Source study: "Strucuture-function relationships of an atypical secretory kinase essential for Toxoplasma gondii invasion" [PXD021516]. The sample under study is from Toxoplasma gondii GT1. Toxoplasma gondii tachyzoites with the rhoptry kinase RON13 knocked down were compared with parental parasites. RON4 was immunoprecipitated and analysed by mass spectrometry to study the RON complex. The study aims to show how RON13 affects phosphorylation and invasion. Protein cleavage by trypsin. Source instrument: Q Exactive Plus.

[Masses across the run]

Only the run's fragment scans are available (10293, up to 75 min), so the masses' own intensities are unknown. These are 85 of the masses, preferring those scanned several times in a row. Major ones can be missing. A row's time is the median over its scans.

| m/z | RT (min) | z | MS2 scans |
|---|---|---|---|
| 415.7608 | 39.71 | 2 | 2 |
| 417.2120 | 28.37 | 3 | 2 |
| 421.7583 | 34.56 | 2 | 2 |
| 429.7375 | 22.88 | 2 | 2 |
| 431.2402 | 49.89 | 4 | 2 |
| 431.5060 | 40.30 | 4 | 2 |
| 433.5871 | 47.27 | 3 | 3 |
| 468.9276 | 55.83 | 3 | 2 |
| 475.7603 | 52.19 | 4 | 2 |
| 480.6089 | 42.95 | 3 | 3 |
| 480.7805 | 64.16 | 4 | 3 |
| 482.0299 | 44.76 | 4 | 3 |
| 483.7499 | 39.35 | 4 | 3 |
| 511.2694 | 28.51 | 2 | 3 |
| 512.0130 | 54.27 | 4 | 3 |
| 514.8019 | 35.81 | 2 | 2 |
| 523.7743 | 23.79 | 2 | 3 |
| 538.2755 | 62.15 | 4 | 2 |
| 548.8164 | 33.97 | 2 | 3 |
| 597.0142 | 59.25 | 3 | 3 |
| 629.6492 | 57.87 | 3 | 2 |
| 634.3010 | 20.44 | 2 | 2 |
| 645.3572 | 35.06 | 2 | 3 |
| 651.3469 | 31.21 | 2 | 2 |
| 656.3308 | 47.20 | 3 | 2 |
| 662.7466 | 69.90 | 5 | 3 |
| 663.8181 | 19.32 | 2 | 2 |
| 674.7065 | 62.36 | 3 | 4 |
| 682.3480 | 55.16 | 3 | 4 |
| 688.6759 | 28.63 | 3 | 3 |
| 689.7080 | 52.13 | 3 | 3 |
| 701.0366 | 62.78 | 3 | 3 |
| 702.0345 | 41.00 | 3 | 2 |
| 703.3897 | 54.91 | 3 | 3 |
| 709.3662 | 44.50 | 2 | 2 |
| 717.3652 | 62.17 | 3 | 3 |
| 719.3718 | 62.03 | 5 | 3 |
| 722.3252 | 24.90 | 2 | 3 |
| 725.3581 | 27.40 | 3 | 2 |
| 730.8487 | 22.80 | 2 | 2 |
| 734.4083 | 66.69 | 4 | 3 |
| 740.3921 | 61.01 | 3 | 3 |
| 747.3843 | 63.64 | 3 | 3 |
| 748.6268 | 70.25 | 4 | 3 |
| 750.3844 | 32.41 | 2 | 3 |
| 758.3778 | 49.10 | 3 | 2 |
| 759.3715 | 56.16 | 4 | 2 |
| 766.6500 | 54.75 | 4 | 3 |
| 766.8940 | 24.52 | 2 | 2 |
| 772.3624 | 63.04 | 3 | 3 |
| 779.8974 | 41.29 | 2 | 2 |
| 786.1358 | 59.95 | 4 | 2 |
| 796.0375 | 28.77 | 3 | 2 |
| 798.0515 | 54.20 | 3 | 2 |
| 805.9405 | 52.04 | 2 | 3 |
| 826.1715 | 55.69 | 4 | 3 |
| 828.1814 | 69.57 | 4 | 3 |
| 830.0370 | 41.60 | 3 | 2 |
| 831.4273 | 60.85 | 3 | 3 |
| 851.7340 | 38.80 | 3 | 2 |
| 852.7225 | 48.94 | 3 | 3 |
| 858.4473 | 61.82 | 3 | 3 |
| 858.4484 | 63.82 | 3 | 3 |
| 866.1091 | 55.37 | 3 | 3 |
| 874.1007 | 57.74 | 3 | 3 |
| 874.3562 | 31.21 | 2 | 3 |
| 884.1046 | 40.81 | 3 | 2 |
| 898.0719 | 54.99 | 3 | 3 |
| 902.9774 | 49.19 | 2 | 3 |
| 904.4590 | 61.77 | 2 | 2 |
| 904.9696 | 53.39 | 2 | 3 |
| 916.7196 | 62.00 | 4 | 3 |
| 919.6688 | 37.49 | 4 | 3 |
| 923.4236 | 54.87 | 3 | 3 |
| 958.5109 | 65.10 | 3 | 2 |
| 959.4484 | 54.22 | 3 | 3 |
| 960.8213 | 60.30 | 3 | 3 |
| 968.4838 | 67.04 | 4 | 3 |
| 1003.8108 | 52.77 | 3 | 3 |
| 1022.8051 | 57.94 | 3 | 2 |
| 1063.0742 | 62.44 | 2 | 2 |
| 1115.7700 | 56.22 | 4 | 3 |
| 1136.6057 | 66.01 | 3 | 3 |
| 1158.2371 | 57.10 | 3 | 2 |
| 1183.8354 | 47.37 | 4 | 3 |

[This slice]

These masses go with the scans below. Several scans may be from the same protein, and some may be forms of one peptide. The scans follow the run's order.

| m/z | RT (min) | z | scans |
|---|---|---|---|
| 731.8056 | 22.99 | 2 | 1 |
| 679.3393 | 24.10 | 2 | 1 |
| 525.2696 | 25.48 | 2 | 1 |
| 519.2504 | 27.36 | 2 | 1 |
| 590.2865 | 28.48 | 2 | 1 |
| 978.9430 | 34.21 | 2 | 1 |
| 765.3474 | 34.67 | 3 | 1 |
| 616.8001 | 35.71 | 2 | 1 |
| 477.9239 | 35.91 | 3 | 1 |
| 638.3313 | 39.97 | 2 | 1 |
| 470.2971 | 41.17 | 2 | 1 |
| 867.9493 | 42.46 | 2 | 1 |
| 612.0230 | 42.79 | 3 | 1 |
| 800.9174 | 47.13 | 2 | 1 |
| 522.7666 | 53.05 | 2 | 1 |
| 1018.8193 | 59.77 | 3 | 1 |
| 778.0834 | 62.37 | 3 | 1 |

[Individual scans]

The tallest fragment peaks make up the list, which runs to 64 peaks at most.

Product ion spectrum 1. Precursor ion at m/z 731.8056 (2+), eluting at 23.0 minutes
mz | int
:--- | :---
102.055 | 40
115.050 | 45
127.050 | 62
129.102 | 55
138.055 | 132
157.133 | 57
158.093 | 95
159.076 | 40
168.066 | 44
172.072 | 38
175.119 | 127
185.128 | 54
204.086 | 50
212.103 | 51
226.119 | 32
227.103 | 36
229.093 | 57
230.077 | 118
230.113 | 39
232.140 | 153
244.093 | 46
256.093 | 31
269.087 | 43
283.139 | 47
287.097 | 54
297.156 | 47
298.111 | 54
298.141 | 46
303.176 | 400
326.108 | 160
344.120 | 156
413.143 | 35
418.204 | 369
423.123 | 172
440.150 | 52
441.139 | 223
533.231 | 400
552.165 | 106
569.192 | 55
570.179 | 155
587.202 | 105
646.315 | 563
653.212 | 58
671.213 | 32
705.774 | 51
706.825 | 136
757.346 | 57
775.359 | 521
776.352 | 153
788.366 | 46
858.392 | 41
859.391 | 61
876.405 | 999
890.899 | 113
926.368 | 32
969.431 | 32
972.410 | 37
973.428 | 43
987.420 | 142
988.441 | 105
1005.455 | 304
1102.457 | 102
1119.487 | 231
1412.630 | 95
Sequence: GGGGDNETELDDAGR - very high
Source protein: Uncharacterized protein (TGGT1_217680, S7V1J5)
Fragment ions:
* 175.119 = y1
* 232.140 = y2
* 303.176 = y3
* 418.204 = y4
* 533.231 = y5
* 646.315 = y6
* 775.359 = y7
* 876.405 = y8
* 1005.455 = y9
* 1119.487 = y10
* 115.050 = b2
* 172.072 = b3
* 229.093 = b4
* 344.120 = b5
* 587.202 = b7
* 158.093 = y1-NH3
* 757.346 = y7-H2O
* 858.392 = y8-H2O
* 1102.457 = y10-NH3
* 326.108 = b5-H2O
* 440.150 = b6-H2O
* 441.139 = b6-NH3
* 569.192 = b7-H2O
* 570.179 = b7-NH3
* 230.077 = internal DN
* 244.093 = internal NE
* 287.097 = internal GDN
* 102.055 = imm(E)

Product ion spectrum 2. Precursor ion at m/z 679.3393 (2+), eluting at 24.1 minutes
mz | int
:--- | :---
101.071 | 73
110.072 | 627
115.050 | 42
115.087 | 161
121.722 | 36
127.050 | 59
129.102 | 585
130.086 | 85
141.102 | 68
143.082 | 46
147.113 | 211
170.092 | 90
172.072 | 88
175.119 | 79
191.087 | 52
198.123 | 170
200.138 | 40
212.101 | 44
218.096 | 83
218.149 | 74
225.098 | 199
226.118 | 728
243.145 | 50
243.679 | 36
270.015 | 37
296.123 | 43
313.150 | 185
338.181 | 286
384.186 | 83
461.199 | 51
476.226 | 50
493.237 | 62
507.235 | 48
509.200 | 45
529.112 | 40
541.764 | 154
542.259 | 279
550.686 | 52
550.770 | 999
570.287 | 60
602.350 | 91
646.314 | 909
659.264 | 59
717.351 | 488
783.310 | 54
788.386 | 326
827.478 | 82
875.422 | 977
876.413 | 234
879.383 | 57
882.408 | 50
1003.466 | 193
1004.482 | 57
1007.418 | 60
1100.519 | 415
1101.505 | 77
Sequence: SGLPQSAAPTGSER - very high
Source protein: Uncharacterized protein (TGGT1_217680, S7V1J5)
Fragment ions:
* 175.119 = y1
* 646.314 = y6
* 717.351 = y7
* 788.386 = y8
* 875.422 = y9
* 1003.466 = y10
* 1100.519 = y11
* 550.770 = y11++
* 570.287 = b6
* 493.237 = y10-H2O++
* 541.764 = y11-H2O++
* 542.259 = y11-NH3++
* 127.050 = b2-H2O
* 115.087 = internal AA-CO
* 143.082 = internal AA
* 198.123 = internal PQ-CO
* 226.118 = internal PQ
* 313.150 = internal PQS
* 384.186 = internal PQSA
* 101.071 = imm(Q)

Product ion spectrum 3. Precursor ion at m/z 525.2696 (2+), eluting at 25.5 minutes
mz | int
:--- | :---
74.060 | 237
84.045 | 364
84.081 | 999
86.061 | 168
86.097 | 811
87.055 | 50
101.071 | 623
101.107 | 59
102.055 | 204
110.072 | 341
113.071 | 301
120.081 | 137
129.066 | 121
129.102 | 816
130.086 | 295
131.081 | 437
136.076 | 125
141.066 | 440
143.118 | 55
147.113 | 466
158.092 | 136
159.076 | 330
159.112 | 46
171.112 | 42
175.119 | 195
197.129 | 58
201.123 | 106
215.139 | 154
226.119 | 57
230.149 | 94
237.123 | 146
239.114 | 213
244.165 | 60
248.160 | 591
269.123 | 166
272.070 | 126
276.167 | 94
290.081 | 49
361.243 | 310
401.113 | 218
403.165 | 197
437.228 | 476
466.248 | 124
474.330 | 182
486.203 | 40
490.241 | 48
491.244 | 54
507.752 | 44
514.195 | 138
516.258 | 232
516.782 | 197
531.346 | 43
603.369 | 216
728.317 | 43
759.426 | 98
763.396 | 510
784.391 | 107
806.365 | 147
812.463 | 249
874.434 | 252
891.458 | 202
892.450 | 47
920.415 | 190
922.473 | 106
Sequence: GTQC[+57.0215]ELLTK - very high
Source protein: UMP-CMP kinase (TGGT1_257740, S7W7X0)
Fragment ions:
* 147.113 = y1
* 248.160 = y2
* 361.243 = y3
* 474.330 = y4
* 603.369 = y5
* 763.396 = y6
* 891.458 = y7
* 159.076 = b2
* 129.102 = y1-H2O
* 130.086 = y1-NH3
* 230.149 = y2-H2O
* 874.434 = y7-NH3
* 437.228 = y7-H2O++
* 141.066 = b2-H2O
* 269.123 = b3-H2O
* 131.081 = a2
* 516.258 = precursor-H2O++
* 197.129 = internal LT-H2O
* 215.139 = internal LT
* 272.070 = internal C[+57.0215]E-H2O
* 290.081 = internal C[+57.0215]E
* 403.165 = internal C[+57.0215]EL
* 74.060 = imm(T)
* 84.045 = imm(E-H2O)
* 84.081 = imm(K-NH3)
* 86.097 = imm(L/I)
* 101.071 = imm(Q)
* 101.107 = imm(K)
* 102.055 = imm(E)

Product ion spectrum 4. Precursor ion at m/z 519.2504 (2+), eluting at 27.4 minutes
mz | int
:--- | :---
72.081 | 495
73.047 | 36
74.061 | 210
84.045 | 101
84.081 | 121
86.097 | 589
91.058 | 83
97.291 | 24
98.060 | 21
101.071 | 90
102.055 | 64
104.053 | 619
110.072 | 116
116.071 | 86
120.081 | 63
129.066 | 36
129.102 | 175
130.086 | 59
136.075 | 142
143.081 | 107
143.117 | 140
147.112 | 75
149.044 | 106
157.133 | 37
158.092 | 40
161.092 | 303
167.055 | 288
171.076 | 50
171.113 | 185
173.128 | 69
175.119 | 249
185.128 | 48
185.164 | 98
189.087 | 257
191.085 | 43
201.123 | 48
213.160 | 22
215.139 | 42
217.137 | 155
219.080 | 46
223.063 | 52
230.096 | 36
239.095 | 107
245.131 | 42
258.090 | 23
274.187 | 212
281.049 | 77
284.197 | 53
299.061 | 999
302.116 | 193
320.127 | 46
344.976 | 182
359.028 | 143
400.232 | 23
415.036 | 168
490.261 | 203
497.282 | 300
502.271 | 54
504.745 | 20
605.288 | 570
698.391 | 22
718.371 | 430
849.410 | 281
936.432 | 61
Sequence: TSMIDSEVR - very high
Source protein: 26S proteasome regulatory subunit, S6a family AAA ATpase (TGGT1_300310, S7UGY0)
Fragment ions:
* 175.119 = y1
* 274.187 = y2
* 490.261 = y4
* 605.288 = y5
* 718.371 = y6
* 849.410 = y7
* 189.087 = b2
* 320.127 = b3
* 158.092 = y1-NH3
* 171.076 = b2-H2O
* 302.116 = b3-H2O
* 74.061 = a1
* 161.092 = a2
* 191.085 = internal SM-CO
* 217.137 = internal MI-CO
* 219.080 = internal SM
* 245.131 = internal MI
* 72.081 = imm(V)
* 84.045 = imm(E-H2O)
* 86.097 = imm(L/I)
* 102.055 = imm(E)
* 104.053 = imm(M)

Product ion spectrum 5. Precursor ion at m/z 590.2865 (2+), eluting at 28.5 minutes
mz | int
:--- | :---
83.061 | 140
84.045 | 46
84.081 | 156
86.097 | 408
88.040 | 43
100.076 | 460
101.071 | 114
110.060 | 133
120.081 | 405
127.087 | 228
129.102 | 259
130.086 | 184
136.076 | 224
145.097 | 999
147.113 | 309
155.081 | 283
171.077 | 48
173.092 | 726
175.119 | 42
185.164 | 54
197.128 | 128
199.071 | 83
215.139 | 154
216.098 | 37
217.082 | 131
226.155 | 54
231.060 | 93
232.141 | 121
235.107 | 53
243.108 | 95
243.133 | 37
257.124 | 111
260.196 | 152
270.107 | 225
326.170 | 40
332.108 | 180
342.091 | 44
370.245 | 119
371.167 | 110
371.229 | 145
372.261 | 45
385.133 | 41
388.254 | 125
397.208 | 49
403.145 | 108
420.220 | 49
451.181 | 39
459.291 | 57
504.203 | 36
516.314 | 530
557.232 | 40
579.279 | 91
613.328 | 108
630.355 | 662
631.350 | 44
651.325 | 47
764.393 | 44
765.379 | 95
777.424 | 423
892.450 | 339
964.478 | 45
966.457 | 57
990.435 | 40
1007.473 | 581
Sequence: ATDDFNGAQLK - very high
Source protein: 26S proteasome regulatory subunit, S6a family AAA ATpase (TGGT1_300310, S7UGY0)
Fragment ions:
* 147.113 = y1
* 260.196 = y2
* 388.254 = y3
* 459.291 = y4
* 516.314 = y5
* 630.355 = y6
* 777.424 = y7
* 892.450 = y8
* 1007.473 = y9
* 173.092 = b2
* 403.145 = b4
* 129.102 = y1-H2O
* 130.086 = y1-NH3
* 370.245 = y3-H2O
* 371.229 = y3-NH3
* 613.328 = y6-NH3
* 155.081 = b2-H2O
* 270.107 = b3-H2O
* 385.133 = b4-H2O
* 145.097 = a2
* 199.071 = internal TD-H2O
* 217.082 = internal TD
* 231.060 = internal DD
* 243.108 = internal NGA
* 257.124 = internal GAQ
* 332.108 = internal TDD
* 371.167 = internal NGAQ
* 84.045 = imm(Q-NH3)
* 84.081 = imm(K-NH3)
* 86.097 = imm(L/I)
* 88.040 = imm(D)
* 101.071 = imm(Q)
* 120.081 = imm(F)

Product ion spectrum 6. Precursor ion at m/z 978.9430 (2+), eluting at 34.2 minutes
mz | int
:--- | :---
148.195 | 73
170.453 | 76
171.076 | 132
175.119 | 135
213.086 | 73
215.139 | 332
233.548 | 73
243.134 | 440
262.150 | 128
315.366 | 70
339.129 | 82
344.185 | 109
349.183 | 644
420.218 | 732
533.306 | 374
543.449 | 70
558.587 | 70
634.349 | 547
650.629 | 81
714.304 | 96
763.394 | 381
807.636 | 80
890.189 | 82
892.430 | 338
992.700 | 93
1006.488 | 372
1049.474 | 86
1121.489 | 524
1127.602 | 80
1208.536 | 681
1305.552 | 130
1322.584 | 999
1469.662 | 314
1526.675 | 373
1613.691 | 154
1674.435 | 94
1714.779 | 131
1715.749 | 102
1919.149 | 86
Sequence: LETSGFNSDNEETLASSR - very high
Source protein: Uncharacterized protein (TGGT1_217680, S7V1J5)
Fragment ions:
* 175.119 = y1
* 262.150 = y2
* 349.183 = y3
* 420.218 = y4
* 533.306 = y5
* 634.349 = y6
* 763.394 = y7
* 892.430 = y8
* 1006.488 = y9
* 1121.489 = y10
* 1208.536 = y11
* 1322.584 = y12
* 1469.662 = y13
* 1526.675 = y14
* 1613.691 = y15
* 1714.779 = y16
* 243.134 = b2
* 344.185 = b3
* 1305.552 = y12-NH3
* 215.139 = a2

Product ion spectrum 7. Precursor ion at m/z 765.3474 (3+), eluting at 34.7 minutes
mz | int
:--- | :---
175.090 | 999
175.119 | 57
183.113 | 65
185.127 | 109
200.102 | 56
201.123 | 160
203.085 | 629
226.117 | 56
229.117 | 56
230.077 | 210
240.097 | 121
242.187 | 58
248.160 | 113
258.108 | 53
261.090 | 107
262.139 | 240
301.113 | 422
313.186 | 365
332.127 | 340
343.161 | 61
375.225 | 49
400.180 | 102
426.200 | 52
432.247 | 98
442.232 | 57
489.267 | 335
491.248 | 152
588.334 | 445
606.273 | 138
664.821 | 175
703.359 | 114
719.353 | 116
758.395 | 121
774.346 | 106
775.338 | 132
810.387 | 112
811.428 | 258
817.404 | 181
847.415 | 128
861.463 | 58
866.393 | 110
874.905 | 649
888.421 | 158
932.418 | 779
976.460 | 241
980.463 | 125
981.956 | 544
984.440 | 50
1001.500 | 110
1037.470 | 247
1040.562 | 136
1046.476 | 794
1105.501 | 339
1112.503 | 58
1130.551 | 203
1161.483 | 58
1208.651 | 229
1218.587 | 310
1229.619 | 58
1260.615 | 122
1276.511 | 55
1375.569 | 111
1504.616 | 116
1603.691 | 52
Sequence: AMEVDERPQEEYNDVGGLDK - very high
Source protein: 26S proteasome regulatory subunit, S6a family AAA ATpase (TGGT1_300310, S7UGY0)
Fragment ions:
* 262.139 = y2
* 375.225 = y3
* 432.247 = y4
* 489.267 = y5
* 588.334 = y6
* 703.359 = y7
* 817.404 = y8
* 980.463 = y9
* 810.387 = y14++
* 874.905 = y15++
* 932.418 = y16++
* 981.956 = y17++
* 1046.476 = y18++
* 203.085 = b2
* 332.127 = b3
* 866.393 = y15-NH3++
* 1037.470 = y18-H2O++
* 175.090 = a2
* 201.123 = internal EV-CO
* 226.117 = internal PQ
* 229.117 = internal EV
* 230.077 = internal ND
* 240.097 = internal QE-H2O
* 258.108 = internal QE
* 261.090 = internal ME
* 343.161 = internal GGLD

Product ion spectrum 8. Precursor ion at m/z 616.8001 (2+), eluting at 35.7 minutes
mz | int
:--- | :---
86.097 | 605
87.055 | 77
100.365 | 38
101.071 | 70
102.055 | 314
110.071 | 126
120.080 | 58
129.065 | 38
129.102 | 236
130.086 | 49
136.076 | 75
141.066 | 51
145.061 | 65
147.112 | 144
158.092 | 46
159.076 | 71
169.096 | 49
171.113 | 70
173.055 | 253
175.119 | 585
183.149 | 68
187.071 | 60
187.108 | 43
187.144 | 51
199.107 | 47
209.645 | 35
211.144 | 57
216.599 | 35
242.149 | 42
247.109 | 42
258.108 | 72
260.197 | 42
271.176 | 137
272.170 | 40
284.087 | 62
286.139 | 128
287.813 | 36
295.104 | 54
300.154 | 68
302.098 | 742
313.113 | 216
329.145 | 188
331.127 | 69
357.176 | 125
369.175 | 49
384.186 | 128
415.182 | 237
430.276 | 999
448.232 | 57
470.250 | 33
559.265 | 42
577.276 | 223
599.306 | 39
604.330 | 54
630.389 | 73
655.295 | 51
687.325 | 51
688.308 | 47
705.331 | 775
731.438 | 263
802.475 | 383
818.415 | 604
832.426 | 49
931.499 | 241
Sequence: DGELIQEC[+57.0215]IR - very high
Source protein: UMP-CMP kinase (TGGT1_257740, S7W7X0)
Fragment ions:
* 175.119 = y1
* 448.232 = y3
* 577.276 = y4
* 705.331 = y5
* 818.415 = y6
* 931.499 = y7
* 173.055 = b2
* 302.098 = b3
* 415.182 = b4
* 158.092 = y1-NH3
* 271.176 = y2-NH3
* 559.265 = y4-H2O
* 687.325 = y5-H2O
* 688.308 = y5-NH3
* 284.087 = b3-H2O
* 145.061 = a2
* 159.076 = internal GE-CO
* 187.071 = internal GE
* 242.149 = internal IQ
* 258.108 = internal QE
* 300.154 = internal GEL
* 86.097 = imm(L/I)
* 101.071 = imm(Q)
* 102.055 = imm(E)
Probably mixed in: ESNVATAVTALR, charge 2, m/z 616.34; its peaks: b3 331.127, y6 630.389, y7 731.438, y8 802.475

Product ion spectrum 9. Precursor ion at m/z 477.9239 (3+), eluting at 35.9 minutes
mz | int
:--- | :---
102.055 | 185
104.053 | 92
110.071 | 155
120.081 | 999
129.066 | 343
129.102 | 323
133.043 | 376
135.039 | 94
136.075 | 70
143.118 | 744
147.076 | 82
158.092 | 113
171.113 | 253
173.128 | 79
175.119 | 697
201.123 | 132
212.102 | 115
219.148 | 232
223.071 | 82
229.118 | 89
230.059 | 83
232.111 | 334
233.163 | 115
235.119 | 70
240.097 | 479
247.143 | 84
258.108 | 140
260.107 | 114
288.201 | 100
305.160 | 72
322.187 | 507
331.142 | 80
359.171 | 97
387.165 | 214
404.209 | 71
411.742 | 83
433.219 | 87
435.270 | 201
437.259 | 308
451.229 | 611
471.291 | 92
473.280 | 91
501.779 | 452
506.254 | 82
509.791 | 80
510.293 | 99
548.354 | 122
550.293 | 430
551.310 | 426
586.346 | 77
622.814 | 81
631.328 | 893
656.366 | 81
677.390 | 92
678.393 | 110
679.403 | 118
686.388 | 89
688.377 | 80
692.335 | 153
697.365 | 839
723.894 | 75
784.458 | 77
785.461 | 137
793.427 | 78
Sequence: AVC[+57.0215]VEAGMVALRR - high
Source protein: 26S proteasome regulatory subunit, S6a family AAA ATpase (TGGT1_300310, S7UGY0)
Fragment ions:
* 175.119 = y1
* 437.259 = y8++
* 501.779 = y9++
* 551.310 = y10++
* 631.328 = y11++
* 171.113 = b2
* 331.142 = b3
* 158.092 = y1-NH3
* 622.814 = y11-NH3++
* 143.118 = a2
* 240.097 = internal EAG-H2O
* 258.108 = internal EAG
* 260.107 = internal AGM
* 102.055 = imm(E)
* 104.053 = imm(M)
* 133.043 = imm(C(cam))

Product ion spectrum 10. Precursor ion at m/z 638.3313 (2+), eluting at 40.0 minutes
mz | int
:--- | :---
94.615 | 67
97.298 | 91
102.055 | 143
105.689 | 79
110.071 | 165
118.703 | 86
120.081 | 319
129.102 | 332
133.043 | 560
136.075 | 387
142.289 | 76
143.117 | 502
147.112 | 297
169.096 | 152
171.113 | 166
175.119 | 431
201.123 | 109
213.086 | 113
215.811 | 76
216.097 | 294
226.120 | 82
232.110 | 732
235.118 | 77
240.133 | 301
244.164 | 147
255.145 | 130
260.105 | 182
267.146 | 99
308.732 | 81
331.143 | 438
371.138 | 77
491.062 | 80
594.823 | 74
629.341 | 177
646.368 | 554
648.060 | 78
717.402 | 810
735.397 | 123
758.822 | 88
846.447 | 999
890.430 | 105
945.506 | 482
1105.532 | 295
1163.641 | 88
Compared with scan 9, the neutral mass is about 156.10 Da lighter. Shared peaks include scan 9's b2, b3 and y1.
Sequence: AVC[+57.0215]VEAGMVALR - very high
Source protein: 26S proteasome regulatory subunit, S6a family AAA ATpase (TGGT1_300310, S7UGY0)
Fragment ions:
* 175.119 = y1
* 646.368 = y6
* 717.402 = y7
* 846.447 = y8
* 945.506 = y9
* 1105.532 = y10
* 171.113 = b2
* 331.143 = b3
* 629.341 = y6-NH3
* 143.117 = a2
* 232.110 = internal VC[+57.0215]-CO
* 260.105 = internal VC[+57.0215]
* 102.055 = imm(E)
* 133.043 = imm(C(cam))

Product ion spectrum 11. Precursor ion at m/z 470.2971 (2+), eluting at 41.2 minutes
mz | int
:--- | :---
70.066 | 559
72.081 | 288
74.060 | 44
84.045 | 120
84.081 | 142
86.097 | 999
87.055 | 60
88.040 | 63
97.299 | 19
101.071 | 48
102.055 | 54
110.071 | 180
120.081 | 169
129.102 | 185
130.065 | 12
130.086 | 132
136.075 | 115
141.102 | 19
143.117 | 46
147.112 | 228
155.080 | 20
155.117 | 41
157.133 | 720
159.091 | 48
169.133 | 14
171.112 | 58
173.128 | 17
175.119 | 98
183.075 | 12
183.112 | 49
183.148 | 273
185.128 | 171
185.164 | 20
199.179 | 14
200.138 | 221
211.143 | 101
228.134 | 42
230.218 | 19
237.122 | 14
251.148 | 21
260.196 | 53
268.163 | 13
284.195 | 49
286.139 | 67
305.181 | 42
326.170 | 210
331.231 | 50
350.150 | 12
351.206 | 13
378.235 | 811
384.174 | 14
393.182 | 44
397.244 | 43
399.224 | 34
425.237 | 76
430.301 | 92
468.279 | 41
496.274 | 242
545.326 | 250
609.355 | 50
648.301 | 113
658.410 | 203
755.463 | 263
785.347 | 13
Sequence: ALPLDVAIK - very high
Source protein: Uncharacterized protein (TGGT1_217680, S7V1J5)
Fragment ions:
* 147.112 = y1
* 260.196 = y2
* 331.231 = y3
* 430.301 = y4
* 545.326 = y5
* 658.410 = y6
* 755.463 = y7
* 378.235 = y7++
* 185.128 = b2
* 609.355 = b6
* 129.102 = y1-H2O
* 130.086 = y1-NH3
* 157.133 = a2
* 143.117 = internal VA-CO
* 171.112 = internal VA
* 183.148 = internal LP-CO
* 211.143 = internal LP
* 284.195 = internal VAI
* 286.139 = internal DVA
* 326.170 = internal PLD
* 399.224 = internal LDVA
* 425.237 = internal PLDV
* 496.274 = internal PLDVA
* 70.066 = imm(P)
* 72.081 = imm(V)
* 84.081 = imm(K-NH3)
* 86.097 = imm(L/I)
* 88.040 = imm(D)

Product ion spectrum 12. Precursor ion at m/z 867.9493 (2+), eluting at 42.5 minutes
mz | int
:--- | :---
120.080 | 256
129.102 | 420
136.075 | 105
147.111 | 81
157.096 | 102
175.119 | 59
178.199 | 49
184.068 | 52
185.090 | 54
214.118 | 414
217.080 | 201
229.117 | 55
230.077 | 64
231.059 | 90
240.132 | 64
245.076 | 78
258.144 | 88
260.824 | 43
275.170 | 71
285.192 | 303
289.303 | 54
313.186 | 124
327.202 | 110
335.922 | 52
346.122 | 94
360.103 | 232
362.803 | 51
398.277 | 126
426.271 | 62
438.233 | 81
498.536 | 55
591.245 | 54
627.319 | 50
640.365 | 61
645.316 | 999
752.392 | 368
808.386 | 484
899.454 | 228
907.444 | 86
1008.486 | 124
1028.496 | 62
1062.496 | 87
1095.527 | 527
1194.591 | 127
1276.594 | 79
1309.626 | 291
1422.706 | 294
Sequence: GVGVLDVSTVYPNSEAK - very high
Source protein: Uncharacterized protein (TGGT1_217680, S7V1J5)
Fragment ions:
* 147.111 = y1
* 645.316 = y6
* 808.386 = y7
* 907.444 = y8
* 1008.486 = y9
* 1095.527 = y10
* 1194.591 = y11
* 1309.626 = y12
* 1422.706 = y13
* 157.096 = b2
* 214.118 = b3
* 313.186 = b4
* 426.271 = b5
* 640.365 = b7
* 627.319 = y6-H2O
* 752.392 = y14-H2O++
* 129.102 = a2
* 285.192 = a4
* 398.277 = a5
* 217.080 = internal SE
* 229.117 = internal LD
* 136.075 = imm(Y)

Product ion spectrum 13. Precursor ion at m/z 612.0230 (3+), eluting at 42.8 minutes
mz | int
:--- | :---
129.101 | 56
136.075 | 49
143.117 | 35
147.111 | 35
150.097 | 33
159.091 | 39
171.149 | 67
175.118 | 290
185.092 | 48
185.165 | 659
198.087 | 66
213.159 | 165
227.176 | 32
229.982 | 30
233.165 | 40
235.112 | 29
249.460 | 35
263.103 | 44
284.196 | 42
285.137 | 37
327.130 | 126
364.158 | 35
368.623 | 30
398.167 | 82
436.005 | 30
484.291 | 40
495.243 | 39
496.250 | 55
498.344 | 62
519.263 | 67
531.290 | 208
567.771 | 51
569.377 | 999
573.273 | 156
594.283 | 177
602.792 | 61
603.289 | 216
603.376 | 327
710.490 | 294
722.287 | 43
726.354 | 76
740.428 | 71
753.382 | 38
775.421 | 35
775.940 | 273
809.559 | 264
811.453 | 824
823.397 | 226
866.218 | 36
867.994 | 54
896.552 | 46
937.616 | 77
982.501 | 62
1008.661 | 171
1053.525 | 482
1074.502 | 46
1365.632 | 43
Sequence: VIAATNRPDVLDPALLR - high
Source protein: 26S proteasome regulatory subunit, S6a family AAA ATpase (TGGT1_300310, S7UGY0)
Fragment ions:
* 175.118 = y1
* 569.377 = y5
* 896.552 = y8
* 775.940 = y14++
* 811.453 = y15++
* 867.994 = y16++
* 213.159 = b2
* 284.196 = b3
* 185.165 = a2
* 227.176 = internal LL

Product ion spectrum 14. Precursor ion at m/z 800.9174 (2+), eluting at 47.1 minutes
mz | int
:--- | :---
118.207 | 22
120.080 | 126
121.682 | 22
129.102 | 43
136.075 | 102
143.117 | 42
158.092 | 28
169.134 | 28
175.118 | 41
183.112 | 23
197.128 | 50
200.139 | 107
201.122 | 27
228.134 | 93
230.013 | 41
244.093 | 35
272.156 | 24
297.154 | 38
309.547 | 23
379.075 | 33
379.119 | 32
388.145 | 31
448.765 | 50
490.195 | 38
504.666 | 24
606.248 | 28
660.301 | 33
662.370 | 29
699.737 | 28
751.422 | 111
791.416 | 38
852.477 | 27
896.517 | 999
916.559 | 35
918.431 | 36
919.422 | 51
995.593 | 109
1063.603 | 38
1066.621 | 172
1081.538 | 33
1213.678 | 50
Sequence: GSNEFAVPPVSVLER - high
Source protein: Uncharacterized protein (TGGT1_217680, S7V1J5)
Fragment ions:
* 175.118 = y1
* 896.517 = y8
* 448.765 = y8++
* 995.593 = y9
* 1066.621 = y10
* 1213.678 = y11
* 388.145 = b4
* 606.248 = b6
* 158.092 = y1-NH3
* 169.134 = internal VP-CO
* 197.128 = internal VP
* 244.093 = internal NE
* 120.080 = imm(F)

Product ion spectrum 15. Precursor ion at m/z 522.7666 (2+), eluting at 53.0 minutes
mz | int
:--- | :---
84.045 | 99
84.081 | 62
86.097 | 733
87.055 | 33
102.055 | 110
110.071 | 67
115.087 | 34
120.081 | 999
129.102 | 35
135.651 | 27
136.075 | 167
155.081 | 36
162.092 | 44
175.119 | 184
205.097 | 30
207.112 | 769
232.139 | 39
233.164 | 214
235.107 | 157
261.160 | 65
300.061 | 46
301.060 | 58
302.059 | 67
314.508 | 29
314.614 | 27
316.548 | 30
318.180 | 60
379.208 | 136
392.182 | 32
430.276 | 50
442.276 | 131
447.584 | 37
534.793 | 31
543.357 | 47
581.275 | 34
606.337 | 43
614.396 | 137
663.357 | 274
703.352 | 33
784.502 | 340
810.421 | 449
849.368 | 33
Sequence: SFFGNLFGR - very high
Source protein: Uncharacterized protein (TGGT1_217680, S7V1J5)
Fragment ions:
* 175.119 = y1
* 232.139 = y2
* 379.208 = y3
* 606.337 = y5
* 663.357 = y6
* 810.421 = y7
* 235.107 = b2
* 207.112 = a2
* 205.097 = internal FG
* 233.164 = internal LF-CO
* 261.160 = internal LF
* 318.180 = internal LFG
* 86.097 = imm(L/I)
* 87.055 = imm(N)
* 120.081 = imm(F)

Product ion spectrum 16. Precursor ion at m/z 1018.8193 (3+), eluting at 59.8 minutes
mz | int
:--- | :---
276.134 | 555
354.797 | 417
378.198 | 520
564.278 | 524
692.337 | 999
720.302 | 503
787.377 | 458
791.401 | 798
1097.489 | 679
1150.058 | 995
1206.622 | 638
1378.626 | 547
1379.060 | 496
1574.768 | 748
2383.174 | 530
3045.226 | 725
Sequence: TYTDFQPPFPSLSPVGDDADLVGAWSGSK - high
Source protein: Uncharacterized protein (TGGT1_217680, S7V1J5)
Fragment ions:
* 378.198 = y4
* 564.278 = y5
* 692.337 = y7
* 791.401 = y8
* 787.377 = y16++
* 1150.058 = y23++
* 1097.489 = b9
* 276.134 = internal FQ

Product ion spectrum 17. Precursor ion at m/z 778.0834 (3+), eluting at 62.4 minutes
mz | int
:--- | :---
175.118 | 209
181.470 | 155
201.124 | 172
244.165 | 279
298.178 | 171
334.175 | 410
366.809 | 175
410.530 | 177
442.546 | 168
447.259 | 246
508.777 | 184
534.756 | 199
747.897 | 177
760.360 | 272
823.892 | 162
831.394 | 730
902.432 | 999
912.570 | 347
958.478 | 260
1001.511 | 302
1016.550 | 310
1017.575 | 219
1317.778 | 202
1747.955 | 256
Sequence: AVYLIGYPAAGLAAVAAYSYATR - high
Source protein: Uncharacterized protein (TGGT1_217680, S7V1J5)
Fragment ions:
* 175.118 = y1
* 760.360 = y6
* 831.394 = y7
* 902.432 = y8
* 1001.511 = y9
* 334.175 = b3
* 447.259 = b4

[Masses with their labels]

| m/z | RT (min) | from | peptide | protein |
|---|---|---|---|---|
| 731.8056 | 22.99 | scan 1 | GGGGDNETELDDAGR | Uncharacterized protein (S7V1J5) |
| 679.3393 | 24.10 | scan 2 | SGLPQSAAPTGSER | Uncharacterized protein (S7V1J5) |
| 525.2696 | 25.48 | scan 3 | GTQC[+57.0215]ELLTK | UMP-CMP kinase (S7W7X0) |
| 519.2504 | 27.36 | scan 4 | TSMIDSEVR | 26S proteasome regulatory subunit, S6a family AAA ATpase (S7UGY0) |
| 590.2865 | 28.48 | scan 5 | ATDDFNGAQLK | 26S proteasome regulatory subunit, S6a family AAA ATpase (S7UGY0) |
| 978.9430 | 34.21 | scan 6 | LETSGFNSDNEETLASSR | Uncharacterized protein (S7V1J5) |
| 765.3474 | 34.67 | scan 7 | AMEVDERPQEEYNDVGGLDK | 26S proteasome regulatory subunit, S6a family AAA ATpase (S7UGY0) |
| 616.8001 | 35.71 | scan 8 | DGELIQEC[+57.0215]IR | UMP-CMP kinase (S7W7X0) |
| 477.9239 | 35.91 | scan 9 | AVC[+57.0215]VEAGMVALRR | 26S proteasome regulatory subunit, S6a family AAA ATpase (S7UGY0) |
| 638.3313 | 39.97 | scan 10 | AVC[+57.0215]VEAGMVALR | 26S proteasome regulatory subunit, S6a family AAA ATpase (S7UGY0) |
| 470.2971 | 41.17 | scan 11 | ALPLDVAIK | Uncharacterized protein (S7V1J5) |
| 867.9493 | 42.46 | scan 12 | GVGVLDVSTVYPNSEAK | Uncharacterized protein (S7V1J5) |
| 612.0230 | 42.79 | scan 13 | VIAATNRPDVLDPALLR | 26S proteasome regulatory subunit, S6a family AAA ATpase (S7UGY0) |
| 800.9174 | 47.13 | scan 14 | GSNEFAVPPVSVLER | Uncharacterized protein (S7V1J5) |
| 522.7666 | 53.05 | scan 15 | SFFGNLFGR | Uncharacterized protein (S7V1J5) |
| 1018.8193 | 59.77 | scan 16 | TYTDFQPPFPSLSPVGDDADLVGAWSGSK | Uncharacterized protein (S7V1J5) |
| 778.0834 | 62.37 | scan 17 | AVYLIGYPAAGLAAVAAYSYATR | Uncharacterized protein (S7V1J5) |

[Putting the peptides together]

- Scans 1, 2, 6, 11, 12, 14, 15, 16 and 17: 9 peptides of Uncharacterized protein (TGGT1_217680, S7V1J5). These scans cover residues 280-293, 532-548, 609-623, 806-814, 1099-1127, 1147-1155, 1303-1320 and 1519-1556 of its 2213 residues.
- Scans 3 and 8: 2 peptides of UMP-CMP kinase (TGGT1_257740, S7W7X0). These scans cover residues 234-242 and 266-275 of its 462 residues.
- Scans 4, 5, 7, 9, 10 and 13: 6 peptides of 26S proteasome regulatory subunit, S6a family AAA ATpase (TGGT1_300310, S7UGY0). These scans cover residues 31-39, 161-180, 315-331 and 375-398 of its 427 residues.